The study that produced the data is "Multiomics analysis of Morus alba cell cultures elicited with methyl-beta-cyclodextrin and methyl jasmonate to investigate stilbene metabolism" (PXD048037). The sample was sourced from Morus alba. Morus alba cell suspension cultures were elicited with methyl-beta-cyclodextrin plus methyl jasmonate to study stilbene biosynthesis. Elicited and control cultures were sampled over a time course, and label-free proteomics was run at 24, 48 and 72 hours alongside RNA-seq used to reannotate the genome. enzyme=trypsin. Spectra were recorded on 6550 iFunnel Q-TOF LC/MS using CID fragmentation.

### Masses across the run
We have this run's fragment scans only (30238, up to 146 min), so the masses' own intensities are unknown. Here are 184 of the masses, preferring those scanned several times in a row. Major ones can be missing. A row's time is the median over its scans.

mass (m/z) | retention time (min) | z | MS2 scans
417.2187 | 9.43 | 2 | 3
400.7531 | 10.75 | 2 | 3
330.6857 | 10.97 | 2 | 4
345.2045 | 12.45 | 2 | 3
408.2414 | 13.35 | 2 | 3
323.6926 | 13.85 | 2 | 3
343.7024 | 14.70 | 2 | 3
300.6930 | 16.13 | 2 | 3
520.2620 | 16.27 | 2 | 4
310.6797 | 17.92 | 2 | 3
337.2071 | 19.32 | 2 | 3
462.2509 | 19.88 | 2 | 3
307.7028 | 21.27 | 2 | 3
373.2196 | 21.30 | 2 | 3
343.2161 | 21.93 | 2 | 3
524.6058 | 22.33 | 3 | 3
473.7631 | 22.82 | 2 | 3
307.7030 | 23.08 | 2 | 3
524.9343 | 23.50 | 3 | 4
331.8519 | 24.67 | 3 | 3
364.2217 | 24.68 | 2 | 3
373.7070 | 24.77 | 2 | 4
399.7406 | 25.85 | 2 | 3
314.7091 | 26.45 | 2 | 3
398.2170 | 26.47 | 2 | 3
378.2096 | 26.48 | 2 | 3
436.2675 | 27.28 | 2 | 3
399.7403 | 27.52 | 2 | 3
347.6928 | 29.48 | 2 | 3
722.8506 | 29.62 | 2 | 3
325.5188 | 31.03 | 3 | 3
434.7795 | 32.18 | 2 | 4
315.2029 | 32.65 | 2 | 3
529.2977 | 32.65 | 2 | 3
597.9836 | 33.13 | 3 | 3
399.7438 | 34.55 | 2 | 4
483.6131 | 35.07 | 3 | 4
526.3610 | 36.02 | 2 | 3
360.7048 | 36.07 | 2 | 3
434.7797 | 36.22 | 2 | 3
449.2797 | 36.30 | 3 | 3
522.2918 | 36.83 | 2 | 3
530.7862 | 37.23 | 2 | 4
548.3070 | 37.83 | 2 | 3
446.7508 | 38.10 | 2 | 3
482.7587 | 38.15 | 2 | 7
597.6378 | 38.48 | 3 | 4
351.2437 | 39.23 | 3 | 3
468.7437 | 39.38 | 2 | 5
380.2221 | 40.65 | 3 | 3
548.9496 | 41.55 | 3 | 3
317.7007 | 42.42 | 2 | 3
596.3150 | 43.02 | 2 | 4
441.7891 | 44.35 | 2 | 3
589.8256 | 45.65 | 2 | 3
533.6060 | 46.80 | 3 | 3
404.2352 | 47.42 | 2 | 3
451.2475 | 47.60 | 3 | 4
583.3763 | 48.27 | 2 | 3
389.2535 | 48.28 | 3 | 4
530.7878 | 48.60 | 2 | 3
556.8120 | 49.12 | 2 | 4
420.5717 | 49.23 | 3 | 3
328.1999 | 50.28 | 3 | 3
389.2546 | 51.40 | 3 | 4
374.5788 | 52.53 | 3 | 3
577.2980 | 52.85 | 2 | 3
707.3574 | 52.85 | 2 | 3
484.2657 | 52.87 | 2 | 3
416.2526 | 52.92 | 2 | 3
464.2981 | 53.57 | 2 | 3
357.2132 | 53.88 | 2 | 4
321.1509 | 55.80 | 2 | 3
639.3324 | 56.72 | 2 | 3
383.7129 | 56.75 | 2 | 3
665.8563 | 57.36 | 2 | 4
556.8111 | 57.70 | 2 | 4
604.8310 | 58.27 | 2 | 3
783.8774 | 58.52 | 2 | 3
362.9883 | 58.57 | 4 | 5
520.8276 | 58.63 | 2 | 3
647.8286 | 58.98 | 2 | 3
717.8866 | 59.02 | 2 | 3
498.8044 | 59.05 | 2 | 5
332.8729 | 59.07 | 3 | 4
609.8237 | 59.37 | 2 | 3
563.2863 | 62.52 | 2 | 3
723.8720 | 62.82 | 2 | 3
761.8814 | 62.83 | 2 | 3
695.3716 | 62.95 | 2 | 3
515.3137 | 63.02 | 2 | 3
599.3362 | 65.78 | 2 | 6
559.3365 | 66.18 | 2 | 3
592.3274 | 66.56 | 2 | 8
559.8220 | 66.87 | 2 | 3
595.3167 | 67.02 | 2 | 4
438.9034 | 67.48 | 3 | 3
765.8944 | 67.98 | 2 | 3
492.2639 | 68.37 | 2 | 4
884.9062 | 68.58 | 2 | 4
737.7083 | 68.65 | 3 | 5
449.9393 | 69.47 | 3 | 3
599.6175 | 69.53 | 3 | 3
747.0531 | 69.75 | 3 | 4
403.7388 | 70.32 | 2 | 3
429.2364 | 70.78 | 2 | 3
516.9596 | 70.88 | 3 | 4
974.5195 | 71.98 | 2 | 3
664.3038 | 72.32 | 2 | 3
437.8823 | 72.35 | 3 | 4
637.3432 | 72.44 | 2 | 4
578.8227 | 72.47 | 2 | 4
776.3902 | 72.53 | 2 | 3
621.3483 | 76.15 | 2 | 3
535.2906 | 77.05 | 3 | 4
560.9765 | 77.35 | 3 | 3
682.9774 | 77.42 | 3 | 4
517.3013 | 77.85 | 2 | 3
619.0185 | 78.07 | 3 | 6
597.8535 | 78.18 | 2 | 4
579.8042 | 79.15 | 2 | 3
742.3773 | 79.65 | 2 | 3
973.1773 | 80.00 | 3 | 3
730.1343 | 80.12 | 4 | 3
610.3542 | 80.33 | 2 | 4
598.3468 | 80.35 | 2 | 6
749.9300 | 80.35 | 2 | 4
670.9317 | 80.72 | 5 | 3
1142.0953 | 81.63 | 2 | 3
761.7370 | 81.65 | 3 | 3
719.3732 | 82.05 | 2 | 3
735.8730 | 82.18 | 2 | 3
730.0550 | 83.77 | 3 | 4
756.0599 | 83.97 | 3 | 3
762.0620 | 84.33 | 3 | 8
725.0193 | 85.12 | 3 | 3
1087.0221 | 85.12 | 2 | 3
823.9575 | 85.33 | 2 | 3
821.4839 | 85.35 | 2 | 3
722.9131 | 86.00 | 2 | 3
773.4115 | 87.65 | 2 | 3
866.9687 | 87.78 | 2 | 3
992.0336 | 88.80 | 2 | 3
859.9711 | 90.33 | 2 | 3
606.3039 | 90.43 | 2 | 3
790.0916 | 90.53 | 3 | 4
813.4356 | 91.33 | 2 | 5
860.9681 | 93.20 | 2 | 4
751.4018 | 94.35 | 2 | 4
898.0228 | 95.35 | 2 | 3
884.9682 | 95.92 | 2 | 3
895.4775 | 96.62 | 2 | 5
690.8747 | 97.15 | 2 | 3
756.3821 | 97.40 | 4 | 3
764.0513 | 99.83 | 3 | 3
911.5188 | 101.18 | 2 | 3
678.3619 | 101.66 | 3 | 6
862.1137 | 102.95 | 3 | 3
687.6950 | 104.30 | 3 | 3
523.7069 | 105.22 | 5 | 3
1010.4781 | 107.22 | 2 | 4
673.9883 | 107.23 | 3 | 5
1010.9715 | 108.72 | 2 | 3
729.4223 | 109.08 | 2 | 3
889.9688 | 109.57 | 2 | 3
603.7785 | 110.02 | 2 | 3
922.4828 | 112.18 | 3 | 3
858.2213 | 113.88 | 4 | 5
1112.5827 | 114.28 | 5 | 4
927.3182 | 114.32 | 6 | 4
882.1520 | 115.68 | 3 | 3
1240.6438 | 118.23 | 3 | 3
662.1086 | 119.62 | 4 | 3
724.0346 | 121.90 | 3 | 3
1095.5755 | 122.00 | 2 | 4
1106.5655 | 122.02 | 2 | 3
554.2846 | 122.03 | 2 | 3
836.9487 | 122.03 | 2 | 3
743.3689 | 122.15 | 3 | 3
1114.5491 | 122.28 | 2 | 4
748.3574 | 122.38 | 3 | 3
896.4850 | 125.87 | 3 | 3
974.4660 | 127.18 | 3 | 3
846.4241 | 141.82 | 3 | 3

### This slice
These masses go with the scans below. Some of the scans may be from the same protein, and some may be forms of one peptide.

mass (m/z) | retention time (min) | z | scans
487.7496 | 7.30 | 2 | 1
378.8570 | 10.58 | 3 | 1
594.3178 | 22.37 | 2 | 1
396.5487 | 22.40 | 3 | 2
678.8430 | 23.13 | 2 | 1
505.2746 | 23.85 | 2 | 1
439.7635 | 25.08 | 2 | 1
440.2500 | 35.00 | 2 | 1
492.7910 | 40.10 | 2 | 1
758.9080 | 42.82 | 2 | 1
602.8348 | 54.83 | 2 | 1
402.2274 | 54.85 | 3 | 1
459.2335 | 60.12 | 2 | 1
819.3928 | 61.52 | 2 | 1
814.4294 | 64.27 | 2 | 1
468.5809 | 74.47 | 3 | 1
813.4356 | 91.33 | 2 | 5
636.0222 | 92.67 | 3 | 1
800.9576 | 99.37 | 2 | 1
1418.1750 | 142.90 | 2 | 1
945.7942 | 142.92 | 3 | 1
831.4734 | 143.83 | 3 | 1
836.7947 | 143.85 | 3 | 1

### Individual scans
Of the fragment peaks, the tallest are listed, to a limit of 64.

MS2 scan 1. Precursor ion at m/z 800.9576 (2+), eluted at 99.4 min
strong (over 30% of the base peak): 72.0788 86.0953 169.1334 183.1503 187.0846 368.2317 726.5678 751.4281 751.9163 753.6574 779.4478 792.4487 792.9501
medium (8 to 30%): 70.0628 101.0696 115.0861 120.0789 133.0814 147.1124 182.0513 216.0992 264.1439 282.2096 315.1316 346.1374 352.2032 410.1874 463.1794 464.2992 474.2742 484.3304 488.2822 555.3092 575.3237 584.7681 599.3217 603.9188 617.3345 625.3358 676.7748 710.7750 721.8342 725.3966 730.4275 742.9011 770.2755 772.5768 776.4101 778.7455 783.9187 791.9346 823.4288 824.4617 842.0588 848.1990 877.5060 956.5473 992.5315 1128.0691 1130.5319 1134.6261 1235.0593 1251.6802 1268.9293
Peak identities: none made
Possible identities: no peptide assigned

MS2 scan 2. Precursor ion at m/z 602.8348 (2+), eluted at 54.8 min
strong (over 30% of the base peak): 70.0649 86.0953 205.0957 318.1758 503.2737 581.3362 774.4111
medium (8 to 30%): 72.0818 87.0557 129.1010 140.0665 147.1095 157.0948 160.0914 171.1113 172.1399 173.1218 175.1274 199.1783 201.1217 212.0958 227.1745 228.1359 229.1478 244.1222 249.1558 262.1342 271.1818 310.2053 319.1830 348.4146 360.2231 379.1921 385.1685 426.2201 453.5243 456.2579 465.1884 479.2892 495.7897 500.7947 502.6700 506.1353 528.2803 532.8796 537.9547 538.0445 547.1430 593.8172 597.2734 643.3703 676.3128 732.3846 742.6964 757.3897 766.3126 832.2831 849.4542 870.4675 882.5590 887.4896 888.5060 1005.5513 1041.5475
Peak identities: y3 +VNK = 360.22; y8 = 887.49; y9^2 +I = 500.79; b2 +GF = 205.10; b3 +I = 318.18; b7 = 774.41; y1-18 = 129.10; y5-18 = 528.28; y8-17 = 870.47; b7-17 = 757.39; b7-17^2 = 379.19; immonium V = 72.08; immonium L/I = 86.10; immonium N = 87.06
Possible identities:
1. GFILGK[Carbamyl]DAVNK: 0.30
From: Protein vip1 (L484_017758, W9RDT5, Morus notabilis), if the peptide is right

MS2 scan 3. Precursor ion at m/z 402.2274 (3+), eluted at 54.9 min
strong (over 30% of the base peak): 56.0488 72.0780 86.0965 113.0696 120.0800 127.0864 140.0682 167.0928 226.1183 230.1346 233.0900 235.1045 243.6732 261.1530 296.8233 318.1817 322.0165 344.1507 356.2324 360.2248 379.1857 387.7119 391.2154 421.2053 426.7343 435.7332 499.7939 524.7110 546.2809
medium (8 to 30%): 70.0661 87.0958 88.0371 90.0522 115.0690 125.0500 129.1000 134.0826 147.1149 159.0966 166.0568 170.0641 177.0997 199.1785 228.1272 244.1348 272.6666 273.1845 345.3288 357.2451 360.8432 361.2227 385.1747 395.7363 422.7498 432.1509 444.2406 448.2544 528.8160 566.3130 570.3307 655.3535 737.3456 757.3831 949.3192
Peak identities: y1 +K = 147.11; y2 +N = 261.15; y3 +V = 360.22; y5 +DA = 546.28; b3 +GFI = 318.18; b7^2 = 387.71; y8-17^2 = 435.73; b7-17 = 757.38; a2 = 177.10; immonium V = 72.08; immonium L/I = 86.10; immonium F = 120.08
Possible identities:
1. GFILGK[Carbamyl]DAVNK: 0.85
From: Protein vip1 (L484_017758, W9RDT5, Morus notabilis)

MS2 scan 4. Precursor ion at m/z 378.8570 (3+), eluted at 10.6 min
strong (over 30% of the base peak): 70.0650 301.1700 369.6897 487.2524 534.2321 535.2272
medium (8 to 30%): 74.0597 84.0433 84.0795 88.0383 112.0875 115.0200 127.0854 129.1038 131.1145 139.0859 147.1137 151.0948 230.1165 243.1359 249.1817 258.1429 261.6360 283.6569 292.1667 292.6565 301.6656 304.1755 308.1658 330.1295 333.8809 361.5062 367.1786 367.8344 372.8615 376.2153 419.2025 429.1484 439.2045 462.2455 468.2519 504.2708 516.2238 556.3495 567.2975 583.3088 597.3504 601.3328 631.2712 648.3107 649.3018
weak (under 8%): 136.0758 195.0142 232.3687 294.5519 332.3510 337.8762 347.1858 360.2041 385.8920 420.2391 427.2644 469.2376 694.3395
Peak identities: y1 +K = 147.11; y1^2 = 74.06; y3 +TQ = 376.22; y4 +Q = 504.27; y5 +P = 601.33; y5^2 = 301.17; b2 +RF = 304.18; b3 +D = 419.20; b4 +D = 534.23; b5 +P = 631.27; y2-17 = 258.14; y4-17 = 487.25; y5-18 = 583.31; y5-18^2 = 292.17; y5-17^2 = 292.66; b4-18 = 516.22; immonium P = 70.07; immonium Q-17 = 84.04; immonium K-17 = 84.08; immonium D = 88.04; immonium R-17 = 112.09
Possible identities:
1. RFDDPQTQK: 0.99
From: Heat shock 70 kDa protein, mitochondrial (L484_014800, W9SKK5, Morus notabilis)

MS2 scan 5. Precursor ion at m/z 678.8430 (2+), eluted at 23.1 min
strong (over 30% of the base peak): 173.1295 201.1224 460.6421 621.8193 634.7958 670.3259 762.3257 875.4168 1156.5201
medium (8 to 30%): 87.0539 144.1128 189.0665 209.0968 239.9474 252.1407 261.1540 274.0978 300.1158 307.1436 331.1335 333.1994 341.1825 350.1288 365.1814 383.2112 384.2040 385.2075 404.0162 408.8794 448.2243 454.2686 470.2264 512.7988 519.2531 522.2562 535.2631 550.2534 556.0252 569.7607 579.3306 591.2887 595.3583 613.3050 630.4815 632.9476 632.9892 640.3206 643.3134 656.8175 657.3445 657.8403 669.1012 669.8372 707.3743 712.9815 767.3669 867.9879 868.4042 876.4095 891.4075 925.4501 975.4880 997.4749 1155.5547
Peak identities: none made
Possible identities: no confident match

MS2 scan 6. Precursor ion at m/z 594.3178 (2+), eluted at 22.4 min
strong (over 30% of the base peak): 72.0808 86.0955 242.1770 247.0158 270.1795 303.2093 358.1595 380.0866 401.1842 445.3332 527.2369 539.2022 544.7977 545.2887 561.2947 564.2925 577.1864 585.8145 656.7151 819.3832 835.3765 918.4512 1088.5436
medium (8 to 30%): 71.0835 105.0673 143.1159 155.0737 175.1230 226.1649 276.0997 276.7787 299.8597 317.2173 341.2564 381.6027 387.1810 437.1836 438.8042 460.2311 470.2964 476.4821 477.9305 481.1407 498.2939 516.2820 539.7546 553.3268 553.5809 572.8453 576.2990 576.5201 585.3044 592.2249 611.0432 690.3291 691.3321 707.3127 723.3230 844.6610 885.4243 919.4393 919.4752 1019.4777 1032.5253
Peak identities: y2 +KR = 303.21; y4 +EE = 561.29; y5 +E = 690.33; y6 +E = 819.38; y7 +V = 918.45; y8^2 +I = 516.28; y9 +G = 1088.54; b3 +VGI = 270.18; b5 +VE = 498.29; b8 +EEE = 885.42; y6-18^2 = 401.18; a5 = 470.30; parent-18^2 = 585.30; parent-17^2 = 585.81; int VEE = 358.16; immonium V = 72.08; immonium L/I = 86.10
Possible identities:
1. VGIVEEEEKR: 0.99
From: Protein vip1 (L484_017758, W9RDT5, Morus notabilis)

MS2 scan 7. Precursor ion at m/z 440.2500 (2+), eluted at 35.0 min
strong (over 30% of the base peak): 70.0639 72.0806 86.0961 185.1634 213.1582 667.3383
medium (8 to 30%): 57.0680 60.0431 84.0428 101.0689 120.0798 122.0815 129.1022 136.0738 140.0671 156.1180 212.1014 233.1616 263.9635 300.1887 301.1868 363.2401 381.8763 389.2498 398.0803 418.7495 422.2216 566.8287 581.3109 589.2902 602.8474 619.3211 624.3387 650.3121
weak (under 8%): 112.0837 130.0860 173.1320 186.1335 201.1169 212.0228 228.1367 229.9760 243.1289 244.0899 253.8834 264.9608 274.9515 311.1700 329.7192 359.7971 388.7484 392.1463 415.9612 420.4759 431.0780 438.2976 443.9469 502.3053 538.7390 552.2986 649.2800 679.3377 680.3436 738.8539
Peak identities: none made
Possible identities: no peptide assigned

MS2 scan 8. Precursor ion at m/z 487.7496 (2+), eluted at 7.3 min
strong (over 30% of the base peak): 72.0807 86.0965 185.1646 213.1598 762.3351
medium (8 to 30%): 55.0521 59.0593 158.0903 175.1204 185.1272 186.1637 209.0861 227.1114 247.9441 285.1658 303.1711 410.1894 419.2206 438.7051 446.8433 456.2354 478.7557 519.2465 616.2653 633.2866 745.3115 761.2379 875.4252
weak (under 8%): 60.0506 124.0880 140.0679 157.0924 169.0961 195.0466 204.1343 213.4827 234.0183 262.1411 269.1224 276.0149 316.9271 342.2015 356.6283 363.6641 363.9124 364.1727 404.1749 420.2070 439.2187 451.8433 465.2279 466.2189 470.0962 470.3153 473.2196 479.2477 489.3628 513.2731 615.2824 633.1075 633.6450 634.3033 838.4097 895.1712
Peak identities: y1 +R = 175.12; y5 = 519.25; y6 +N = 633.29; y7 +E = 762.34; y8 +I = 875.43; b2 +VI = 213.16; b3 +E = 342.20; y1-17 = 158.09; y3-18 = 285.17; y6-18 = 615.28; y6-17 = 616.27; y7-17 = 745.31; b4-17 = 439.22; a2 = 185.16; immonium V = 72.08; immonium L/I = 86.10
Possible identities:
1. VIENSEGAR: 0.99
From: Heat shock 70 kDa protein, mitochondrial (L484_014800, W9SKK5, Morus notabilis)

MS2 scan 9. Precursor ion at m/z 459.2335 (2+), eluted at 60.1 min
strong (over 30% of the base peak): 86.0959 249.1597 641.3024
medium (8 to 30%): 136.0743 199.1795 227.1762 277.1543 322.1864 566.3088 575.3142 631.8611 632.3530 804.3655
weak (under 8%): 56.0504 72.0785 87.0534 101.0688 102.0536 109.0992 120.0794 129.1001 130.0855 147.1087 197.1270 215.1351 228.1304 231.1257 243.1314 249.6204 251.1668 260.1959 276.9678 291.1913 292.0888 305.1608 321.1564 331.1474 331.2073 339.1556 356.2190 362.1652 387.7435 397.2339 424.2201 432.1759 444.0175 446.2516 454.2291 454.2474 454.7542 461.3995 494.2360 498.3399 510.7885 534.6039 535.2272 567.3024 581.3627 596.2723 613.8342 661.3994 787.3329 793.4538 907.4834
Peak identities: y2 +FR = 322.19; y4 +GD = 494.24; y5 +F = 641.30; y5^2 = 321.16; y6 +Y = 804.37; b2 +IY = 277.15; b3 +F = 424.22; b5 +GD = 596.27; y2-17 = 305.16; y6-17 = 787.33; a2 = 249.16; immonium L/I = 86.10; immonium F = 120.08; immonium Y = 136.07
Possible identities:
1. IYFGDFR: 0.90
From: Aminomethyltransferase (L484_014190, W9RJW9, Morus notabilis)

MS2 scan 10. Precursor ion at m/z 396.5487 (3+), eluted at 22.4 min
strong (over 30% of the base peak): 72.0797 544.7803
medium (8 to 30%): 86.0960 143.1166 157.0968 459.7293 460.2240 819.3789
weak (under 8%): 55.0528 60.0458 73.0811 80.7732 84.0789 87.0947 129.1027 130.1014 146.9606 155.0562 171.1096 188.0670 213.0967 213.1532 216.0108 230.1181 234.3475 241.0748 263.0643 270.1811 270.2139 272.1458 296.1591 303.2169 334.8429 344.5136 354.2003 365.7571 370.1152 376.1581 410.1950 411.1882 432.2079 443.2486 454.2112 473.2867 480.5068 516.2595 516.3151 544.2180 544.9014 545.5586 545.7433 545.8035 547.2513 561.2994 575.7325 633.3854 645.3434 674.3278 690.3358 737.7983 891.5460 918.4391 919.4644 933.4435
The same neutral mass as scan 6, at another charge and at about the same time. Shared peaks include that scan's b3, y2, y4, y5, y6 and y7.
Peak identities: y2 +KR = 303.22; y4 +EE = 561.30; y5 +E = 690.34; y6 +E = 819.38; y6^2 = 410.20; y7 +V = 918.44; y7^2 = 459.73; y8^3 +I = 344.51; y9^2 +G = 544.78; b2 +VG = 157.10; b3 +I = 270.18; y4-18^2 = 272.15; a2 = 129.10; immonium V = 72.08; immonium L/I = 86.10
Possible identities:
1. VGIVEEEEKR: 0.99
From: Protein vip1 (L484_017758, W9RDT5, Morus notabilis)

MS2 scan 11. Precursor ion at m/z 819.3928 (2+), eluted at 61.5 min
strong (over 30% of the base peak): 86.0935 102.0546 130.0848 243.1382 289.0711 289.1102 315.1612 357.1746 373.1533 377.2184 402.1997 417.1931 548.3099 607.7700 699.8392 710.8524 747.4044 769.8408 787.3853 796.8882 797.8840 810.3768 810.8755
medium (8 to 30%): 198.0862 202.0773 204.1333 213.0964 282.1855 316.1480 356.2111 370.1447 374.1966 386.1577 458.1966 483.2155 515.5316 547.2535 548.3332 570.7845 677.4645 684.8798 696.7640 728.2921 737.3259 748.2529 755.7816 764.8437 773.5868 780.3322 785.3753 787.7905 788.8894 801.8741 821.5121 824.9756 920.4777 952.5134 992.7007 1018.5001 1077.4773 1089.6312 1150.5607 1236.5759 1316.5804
Peak identities: y3 +MVK = 377.22; y4 +K[Carbamyl] = 548.33; y10 = 1236.58; b4 = 289.11; b5 +L = 402.20; y1-17 = 130.08; b14-18^2 = 737.33; parent-18^2 = 810.38; parent-17^2 = 810.88; int LSD = 316.15; immonium L/I = 86.09; immonium E = 102.05
Possible identities:
1. SSGGLSDDEIEK[Carbamyl]MVK: 0.20
2. SSGGLSDDEIEKMVK[Carbamyl]: 0.10
These differ only in where the modification sits.
From: Heat shock 70 kDa protein, mitochondrial (L484_014800, W9SKK5, Morus notabilis), if the peptide is right

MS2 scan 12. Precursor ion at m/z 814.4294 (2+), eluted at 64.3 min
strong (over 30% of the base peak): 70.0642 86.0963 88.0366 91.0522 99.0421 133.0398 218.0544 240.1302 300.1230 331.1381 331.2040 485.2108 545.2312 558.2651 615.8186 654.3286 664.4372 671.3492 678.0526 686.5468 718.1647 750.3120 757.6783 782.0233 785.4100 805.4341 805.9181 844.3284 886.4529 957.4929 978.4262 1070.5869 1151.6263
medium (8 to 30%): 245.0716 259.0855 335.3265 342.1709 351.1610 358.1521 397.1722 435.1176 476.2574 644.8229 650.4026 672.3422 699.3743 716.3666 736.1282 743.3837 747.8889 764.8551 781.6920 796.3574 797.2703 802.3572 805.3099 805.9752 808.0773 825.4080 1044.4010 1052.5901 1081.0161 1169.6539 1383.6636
Peak identities: y3 +GVR = 331.20; y7 = 785.41; y8 +T = 886.45; y9 +A = 957.49; y10 +I = 1070.59; y11 +V = 1169.65; b3 +LGC[Carbamidomethyl] = 331.14; b5 +QV = 558.27; b6 +I = 671.35; y11-18 = 1151.63; b6-17 = 654.33; b8-18 = 825.41; parent-17^2 = 805.92; immonium P = 70.06; immonium L/I = 86.10
Possible identities:
1. LGC[Carbamidomethyl]QVIATPELDGVR: 0.99
From: Adrenodoxin-like protein (L484_014485, W9RU39, Morus notabilis)

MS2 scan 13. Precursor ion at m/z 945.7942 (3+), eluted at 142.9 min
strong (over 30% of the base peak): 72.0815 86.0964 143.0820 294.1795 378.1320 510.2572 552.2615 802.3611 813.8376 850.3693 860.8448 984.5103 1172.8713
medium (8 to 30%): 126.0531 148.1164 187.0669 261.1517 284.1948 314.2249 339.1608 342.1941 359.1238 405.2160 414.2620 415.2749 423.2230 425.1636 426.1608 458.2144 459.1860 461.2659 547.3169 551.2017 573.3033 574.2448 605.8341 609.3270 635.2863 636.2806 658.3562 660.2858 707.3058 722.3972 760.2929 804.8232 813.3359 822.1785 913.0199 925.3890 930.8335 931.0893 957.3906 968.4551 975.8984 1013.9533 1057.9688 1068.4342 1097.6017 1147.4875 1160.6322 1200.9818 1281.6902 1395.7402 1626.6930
Peak identities: y2 +FK = 294.18; y3 +E = 423.22; y4 +S = 510.26; y5 +V = 609.33; y6 +L = 722.40; y8 +DF = 984.51; y9 +L = 1097.60; y10^2 +L = 605.83; y11 +A = 1281.69; y12 +N = 1395.74; b5 = 459.19; b7 +TF = 707.31; y3-18 = 405.22; b8-18 = 802.36; int DFD = 378.13; immonium V = 72.08; immonium L/I = 86.10
Possible identities:
1. ATNGDTFLGGEDFDNALLDFLVSEFK: 0.90
From: Heat shock 70 kDa protein, mitochondrial (L484_014800, W9SKK5, Morus notabilis)

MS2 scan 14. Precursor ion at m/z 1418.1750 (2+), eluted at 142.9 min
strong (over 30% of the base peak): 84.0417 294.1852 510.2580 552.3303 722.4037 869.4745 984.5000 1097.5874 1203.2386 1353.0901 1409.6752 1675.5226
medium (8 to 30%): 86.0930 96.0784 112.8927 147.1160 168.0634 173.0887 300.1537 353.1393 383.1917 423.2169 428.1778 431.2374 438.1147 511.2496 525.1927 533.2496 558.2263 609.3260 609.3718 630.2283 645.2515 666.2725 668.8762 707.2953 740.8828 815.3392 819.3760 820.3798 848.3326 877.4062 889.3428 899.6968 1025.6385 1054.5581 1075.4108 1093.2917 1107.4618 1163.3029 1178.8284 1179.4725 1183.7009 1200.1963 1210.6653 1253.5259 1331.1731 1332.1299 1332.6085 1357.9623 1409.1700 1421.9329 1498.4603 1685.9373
The same neutral mass as scan 13, at another charge and at about the same time. Shared peaks include scan 13's b7, y2, y3, y4, y5, y6, y8 and y9.
Peak identities: y2 +FK = 294.19; y3 +E = 423.22; y4 +S = 510.26; y5 +V = 609.33; y6 +L = 722.40; y7 +F = 869.47; y8 +D = 984.50; y9 +L = 1097.59; y10 +L = 1210.67; y24^2 = 1332.13; b2 +AT = 173.09; b7 = 707.30; b8 +L = 820.38; b9 +G = 877.41; parent-18^2 = 1409.17; parent-17^2 = 1409.68
Possible identities:
1. ATNGDTFLGGEDFDNALLDFLVSEFK: 0.99
From: Heat shock 70 kDa protein, mitochondrial (L484_014800, W9SKK5, Morus notabilis)

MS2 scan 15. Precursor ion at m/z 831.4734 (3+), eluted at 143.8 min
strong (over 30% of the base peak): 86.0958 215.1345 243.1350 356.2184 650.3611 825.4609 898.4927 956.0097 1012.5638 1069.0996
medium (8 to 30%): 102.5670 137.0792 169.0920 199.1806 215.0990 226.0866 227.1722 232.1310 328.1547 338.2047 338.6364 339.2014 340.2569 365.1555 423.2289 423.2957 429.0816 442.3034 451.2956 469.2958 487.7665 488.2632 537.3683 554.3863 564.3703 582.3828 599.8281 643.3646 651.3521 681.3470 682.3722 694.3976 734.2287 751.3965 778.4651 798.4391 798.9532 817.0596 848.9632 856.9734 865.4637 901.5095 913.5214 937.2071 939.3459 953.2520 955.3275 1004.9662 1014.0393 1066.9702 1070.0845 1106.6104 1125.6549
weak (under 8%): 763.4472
Peak identities: none made
Possible identities: unidentified

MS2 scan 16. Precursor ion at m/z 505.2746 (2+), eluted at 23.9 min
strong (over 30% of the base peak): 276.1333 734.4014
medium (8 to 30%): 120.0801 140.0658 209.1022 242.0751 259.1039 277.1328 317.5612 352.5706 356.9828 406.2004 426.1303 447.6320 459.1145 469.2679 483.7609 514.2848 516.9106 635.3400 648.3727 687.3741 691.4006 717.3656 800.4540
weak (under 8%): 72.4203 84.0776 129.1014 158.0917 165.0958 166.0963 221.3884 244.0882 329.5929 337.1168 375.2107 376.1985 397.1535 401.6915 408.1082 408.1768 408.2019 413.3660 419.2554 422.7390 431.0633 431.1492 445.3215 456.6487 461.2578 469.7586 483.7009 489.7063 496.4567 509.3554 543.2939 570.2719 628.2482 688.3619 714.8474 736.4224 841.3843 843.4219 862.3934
Peak identities: none made
Possible identities: unknown

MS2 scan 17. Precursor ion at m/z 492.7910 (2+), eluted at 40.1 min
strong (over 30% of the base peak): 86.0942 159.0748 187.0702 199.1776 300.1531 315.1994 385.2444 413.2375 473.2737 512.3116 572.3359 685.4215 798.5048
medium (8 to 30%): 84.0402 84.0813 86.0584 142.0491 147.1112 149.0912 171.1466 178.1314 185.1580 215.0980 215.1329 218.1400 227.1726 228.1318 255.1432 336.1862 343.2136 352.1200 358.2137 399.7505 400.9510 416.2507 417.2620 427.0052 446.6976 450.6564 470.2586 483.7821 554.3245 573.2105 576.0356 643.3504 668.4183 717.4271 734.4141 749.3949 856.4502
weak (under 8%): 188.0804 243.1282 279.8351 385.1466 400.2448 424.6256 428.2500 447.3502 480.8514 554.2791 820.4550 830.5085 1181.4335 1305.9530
Peak identities: y1 +K = 147.11; y3 +PA = 315.20; y4 +T = 416.25; y5 +G = 473.27; y6 +V = 572.34; y7 +L = 685.42; y7^2 = 343.21; y8 +L = 798.50; y8^2 = 399.75; b2 +GE = 187.07; b3 +L = 300.15; b4 +L = 413.24; b5 +V = 512.31; y5-18^2 = 228.13; y6-18 = 554.32; b9-18 = 820.46; a2 = 159.07; a4 = 385.24; parent-18^2 = 483.78; int LL-28 = 199.18; int LL = 227.17; immonium K-17 = 84.08; immonium L/I = 86.09
Possible identities:
1. GELLVGTPAK: 0.99
From: Heat shock 70 kDa protein, mitochondrial (L484_014800, W9SKK5, Morus notabilis)

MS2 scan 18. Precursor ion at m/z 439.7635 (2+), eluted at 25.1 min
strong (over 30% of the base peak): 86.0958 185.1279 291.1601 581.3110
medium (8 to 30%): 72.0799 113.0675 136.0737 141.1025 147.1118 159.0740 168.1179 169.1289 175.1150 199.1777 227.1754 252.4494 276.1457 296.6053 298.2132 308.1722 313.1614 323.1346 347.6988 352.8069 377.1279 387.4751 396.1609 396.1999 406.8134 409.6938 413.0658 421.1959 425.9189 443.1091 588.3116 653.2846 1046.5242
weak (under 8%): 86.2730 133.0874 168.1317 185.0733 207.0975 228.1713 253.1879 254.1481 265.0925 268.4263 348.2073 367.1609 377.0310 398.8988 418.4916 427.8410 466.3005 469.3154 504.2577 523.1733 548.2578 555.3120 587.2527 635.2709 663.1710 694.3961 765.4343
Peak identities: y5 = 581.31; y5^2 = 291.16; y6 +I = 694.40; y6^2 = 347.70; y7 +A = 765.43; b2 +LA = 185.13; b3 +I = 298.21; b5 +PA = 466.30; y3-17 = 396.20; immonium L/I = 86.10
Possible identities:
1. LAIPAHTR: 0.85
From: Adrenodoxin-like protein (L484_014485, W9RU39, Morus notabilis)

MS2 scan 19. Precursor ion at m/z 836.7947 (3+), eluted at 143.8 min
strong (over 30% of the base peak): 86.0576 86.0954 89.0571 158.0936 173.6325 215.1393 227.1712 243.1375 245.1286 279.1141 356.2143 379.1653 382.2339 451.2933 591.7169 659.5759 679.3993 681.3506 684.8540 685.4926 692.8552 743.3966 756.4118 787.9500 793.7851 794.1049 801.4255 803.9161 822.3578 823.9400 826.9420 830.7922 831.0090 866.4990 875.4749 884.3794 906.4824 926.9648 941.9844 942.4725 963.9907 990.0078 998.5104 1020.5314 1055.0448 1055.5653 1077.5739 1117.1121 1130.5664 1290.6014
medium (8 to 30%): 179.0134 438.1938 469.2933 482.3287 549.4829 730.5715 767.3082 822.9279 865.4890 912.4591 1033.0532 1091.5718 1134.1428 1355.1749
Peak identities: none made
Possible identities: no confident match

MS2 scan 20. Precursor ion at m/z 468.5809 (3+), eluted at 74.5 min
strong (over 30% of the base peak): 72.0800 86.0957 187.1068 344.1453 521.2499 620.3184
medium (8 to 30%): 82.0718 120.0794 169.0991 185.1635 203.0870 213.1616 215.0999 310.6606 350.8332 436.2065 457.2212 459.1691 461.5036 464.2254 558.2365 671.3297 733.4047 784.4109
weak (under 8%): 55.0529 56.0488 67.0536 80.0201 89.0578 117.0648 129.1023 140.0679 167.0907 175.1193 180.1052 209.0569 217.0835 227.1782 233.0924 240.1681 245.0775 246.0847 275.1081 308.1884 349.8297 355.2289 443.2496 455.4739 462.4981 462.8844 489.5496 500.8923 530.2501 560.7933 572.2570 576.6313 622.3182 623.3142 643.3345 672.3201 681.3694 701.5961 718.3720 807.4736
Peak identities: y1 +R = 175.12; y4 +GMT = 464.23; y5 +G = 521.25; y6 +V = 620.32; y6^2 = 310.66; y7 +L = 733.40; b2 +DV = 215.10; b4 +DE = 459.17; b5 +V = 558.24; b6 +L = 671.33; b7 +L = 784.41; a2 = 187.11; int VL-28 = 185.16; int VL = 213.16; int DE-28 = 217.08; int DE = 245.08; int VDE = 344.15; immonium V = 72.08; immonium L/I = 86.10
Possible identities:
1. DVDEVLLVGGMTR: 0.99
From: Heat shock 70 kDa protein, mitochondrial (L484_014800, W9SKK5, Morus notabilis)

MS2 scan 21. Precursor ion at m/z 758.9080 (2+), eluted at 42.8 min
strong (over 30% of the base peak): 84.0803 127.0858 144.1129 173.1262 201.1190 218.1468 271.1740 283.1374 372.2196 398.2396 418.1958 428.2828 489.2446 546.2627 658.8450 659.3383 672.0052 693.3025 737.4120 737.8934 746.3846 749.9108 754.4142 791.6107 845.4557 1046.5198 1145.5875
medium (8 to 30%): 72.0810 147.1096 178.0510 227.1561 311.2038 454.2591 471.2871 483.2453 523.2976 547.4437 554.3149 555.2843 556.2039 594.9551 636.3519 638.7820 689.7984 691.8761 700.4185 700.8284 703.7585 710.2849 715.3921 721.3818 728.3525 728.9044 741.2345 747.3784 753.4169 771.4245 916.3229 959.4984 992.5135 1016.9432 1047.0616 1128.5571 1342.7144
Peak identities: y4 = 489.24; y5 +G = 546.26; y6 +L = 659.34; y7 +S = 746.38; y8 +V = 845.46; y9 +N = 959.50; y10 +S = 1046.52; y11 +V = 1145.59; y12^2 +K[Carbamyl] = 658.85; b3 +TVK[Carbamyl] = 372.22; b4 +V = 471.29; b7 +SNV = 771.42; b13 = 1342.71; y11-17 = 1128.56; b4-17 = 454.26; b7-18 = 753.42; b7-17 = 754.41; a2 = 173.13; parent-18^2 = 749.91; int VK[Carbamyl] = 271.17; immonium V = 72.08
Possible identities:
1. TVK[Carbamyl]VSNVSLGANER: 0.90
From: Protein vip1 (L484_017758, W9RDT5, Morus notabilis)

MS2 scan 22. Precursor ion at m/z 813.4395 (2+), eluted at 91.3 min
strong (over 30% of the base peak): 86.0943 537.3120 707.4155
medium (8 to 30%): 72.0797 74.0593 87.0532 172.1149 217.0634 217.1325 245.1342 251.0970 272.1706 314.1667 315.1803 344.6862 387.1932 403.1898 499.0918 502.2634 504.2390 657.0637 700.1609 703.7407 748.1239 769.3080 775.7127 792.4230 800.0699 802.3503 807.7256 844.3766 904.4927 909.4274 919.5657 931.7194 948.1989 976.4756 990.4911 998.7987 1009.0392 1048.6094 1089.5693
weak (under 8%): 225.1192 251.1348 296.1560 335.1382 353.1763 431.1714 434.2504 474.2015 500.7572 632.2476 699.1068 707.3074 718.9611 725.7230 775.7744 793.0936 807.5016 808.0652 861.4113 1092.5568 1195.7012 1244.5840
Peak identities: y2 +PR = 272.17; y5 +PPA = 537.31; y7 +GI = 707.42; y9 +LV = 919.57; y10 +E = 1048.61; b2 +ML = 245.13; b6 = 707.31; b9 +LVG = 976.48; b10 +I = 1089.57; immonium V = 72.08; immonium L/I = 86.09
Possible identities:
1. MLGEFELVGIPPAPR: 0.99
From: Heat shock 70 kDa protein, mitochondrial (L484_014800, W9SKK5, Morus notabilis)

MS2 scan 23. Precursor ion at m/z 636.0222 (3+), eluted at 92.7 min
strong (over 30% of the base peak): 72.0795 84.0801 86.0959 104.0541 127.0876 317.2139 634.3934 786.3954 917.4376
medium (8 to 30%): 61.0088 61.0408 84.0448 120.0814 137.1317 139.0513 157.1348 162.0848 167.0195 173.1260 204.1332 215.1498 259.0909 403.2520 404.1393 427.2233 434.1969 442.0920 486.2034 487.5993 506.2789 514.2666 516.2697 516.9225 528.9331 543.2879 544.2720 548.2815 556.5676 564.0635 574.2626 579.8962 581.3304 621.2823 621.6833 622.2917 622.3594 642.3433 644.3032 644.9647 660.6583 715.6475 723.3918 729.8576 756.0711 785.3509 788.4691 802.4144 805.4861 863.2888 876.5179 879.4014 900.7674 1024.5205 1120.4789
Peak identities: y2 +GK = 204.13; y3 +L = 317.21; y6 +GFI = 634.39; y7 +K[Carbamyl] = 805.49; y7^2 = 403.25; y8 +A = 876.52; b5 = 543.29; b6 +V = 642.34; b8 +SG = 786.40; b9 +M = 917.44; y7-17 = 788.47; immonium V = 72.08; immonium E-18 = 84.04; immonium K-17 = 84.08; immonium L/I = 86.10; immonium M = 104.05; immonium F = 120.08
Possible identities:
1. KAEDVVSGMLAK[Carbamyl]GFILGK: 0.90
From: Protein vip1 (L484_017758, W9RDT5, Morus notabilis)

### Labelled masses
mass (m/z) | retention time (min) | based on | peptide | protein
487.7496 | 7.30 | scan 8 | VIENSEGAR | Heat shock 70 kDa protein, mitochondrial (W9SKK5)
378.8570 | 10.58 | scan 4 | RFDDPQTQK | Heat shock 70 kDa protein, mitochondrial (W9SKK5)
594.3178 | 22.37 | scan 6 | VGIVEEEEKR | Protein vip1 (W9RDT5)
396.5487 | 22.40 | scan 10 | VGIVEEEEKR | Protein vip1 (W9RDT5)
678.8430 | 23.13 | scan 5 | no label | -
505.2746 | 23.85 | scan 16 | no label | -
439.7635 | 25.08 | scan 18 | LAIPAHTR | Adrenodoxin-like protein (W9RU39)
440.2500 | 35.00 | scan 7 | no label | -
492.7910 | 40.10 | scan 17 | GELLVGTPAK | Heat shock 70 kDa protein, mitochondrial (W9SKK5)
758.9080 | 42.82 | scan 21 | TVK[Carbamyl]VSNVSLGANER | Protein vip1 (W9RDT5)
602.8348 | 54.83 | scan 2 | GFILGK[Carbamyl]DAVNK (only a guess) | Protein vip1 (W9RDT5), if the peptide is right
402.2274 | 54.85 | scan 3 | GFILGK[Carbamyl]DAVNK | Protein vip1 (W9RDT5)
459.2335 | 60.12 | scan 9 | IYFGDFR | Aminomethyltransferase (W9RJW9)
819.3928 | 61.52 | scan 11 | SSGGLSDDEIEK[Carbamyl]MVK (only a guess) | Heat shock 70 kDa protein, mitochondrial (W9SKK5), if the peptide is right
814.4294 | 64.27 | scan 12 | LGC[Carbamidomethyl]QVIATPELDGVR | Adrenodoxin-like protein (W9RU39)
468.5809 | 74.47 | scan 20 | DVDEVLLVGGMTR | Heat shock 70 kDa protein, mitochondrial (W9SKK5)
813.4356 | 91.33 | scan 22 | MLGEFELVGIPPAPR | Heat shock 70 kDa protein, mitochondrial (W9SKK5)
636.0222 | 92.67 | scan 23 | KAEDVVSGMLAK[Carbamyl]GFILGK | Protein vip1 (W9RDT5)
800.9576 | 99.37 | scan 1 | no label | -
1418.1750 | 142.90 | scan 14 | ATNGDTFLGGEDFDNALLDFLVSEFK | Heat shock 70 kDa protein, mitochondrial (W9SKK5)
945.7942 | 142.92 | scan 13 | ATNGDTFLGGEDFDNALLDFLVSEFK | Heat shock 70 kDa protein, mitochondrial (W9SKK5)
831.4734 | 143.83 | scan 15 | no label | -
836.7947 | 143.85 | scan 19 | no label | -

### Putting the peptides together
- Scans 3, 6, 10, 21 and 23: 4 peptides of Protein vip1 (L484_017758, W9RDT5, Morus notabilis). These scans cover residues 15-28, 115-137 and 245-254 of its 291 residues. Scan 2 may belong here too.
- Scans 4, 8, 13, 14, 17, 20 and 22: 6 peptides of Heat shock 70 kDa protein, mitochondrial (L484_014800, W9SKK5, Morus notabilis). These scans cover residues 77-85, 97-106, 127-135, 258-283, 371-383 and 491-505 of its 669 residues. Scan 11 may belong here too.
- Scans 12 and 18: 2 peptides of Adrenodoxin-like protein (L484_014485, W9RU39, Morus notabilis). These scans cover residues 98-120 of its 132 residues.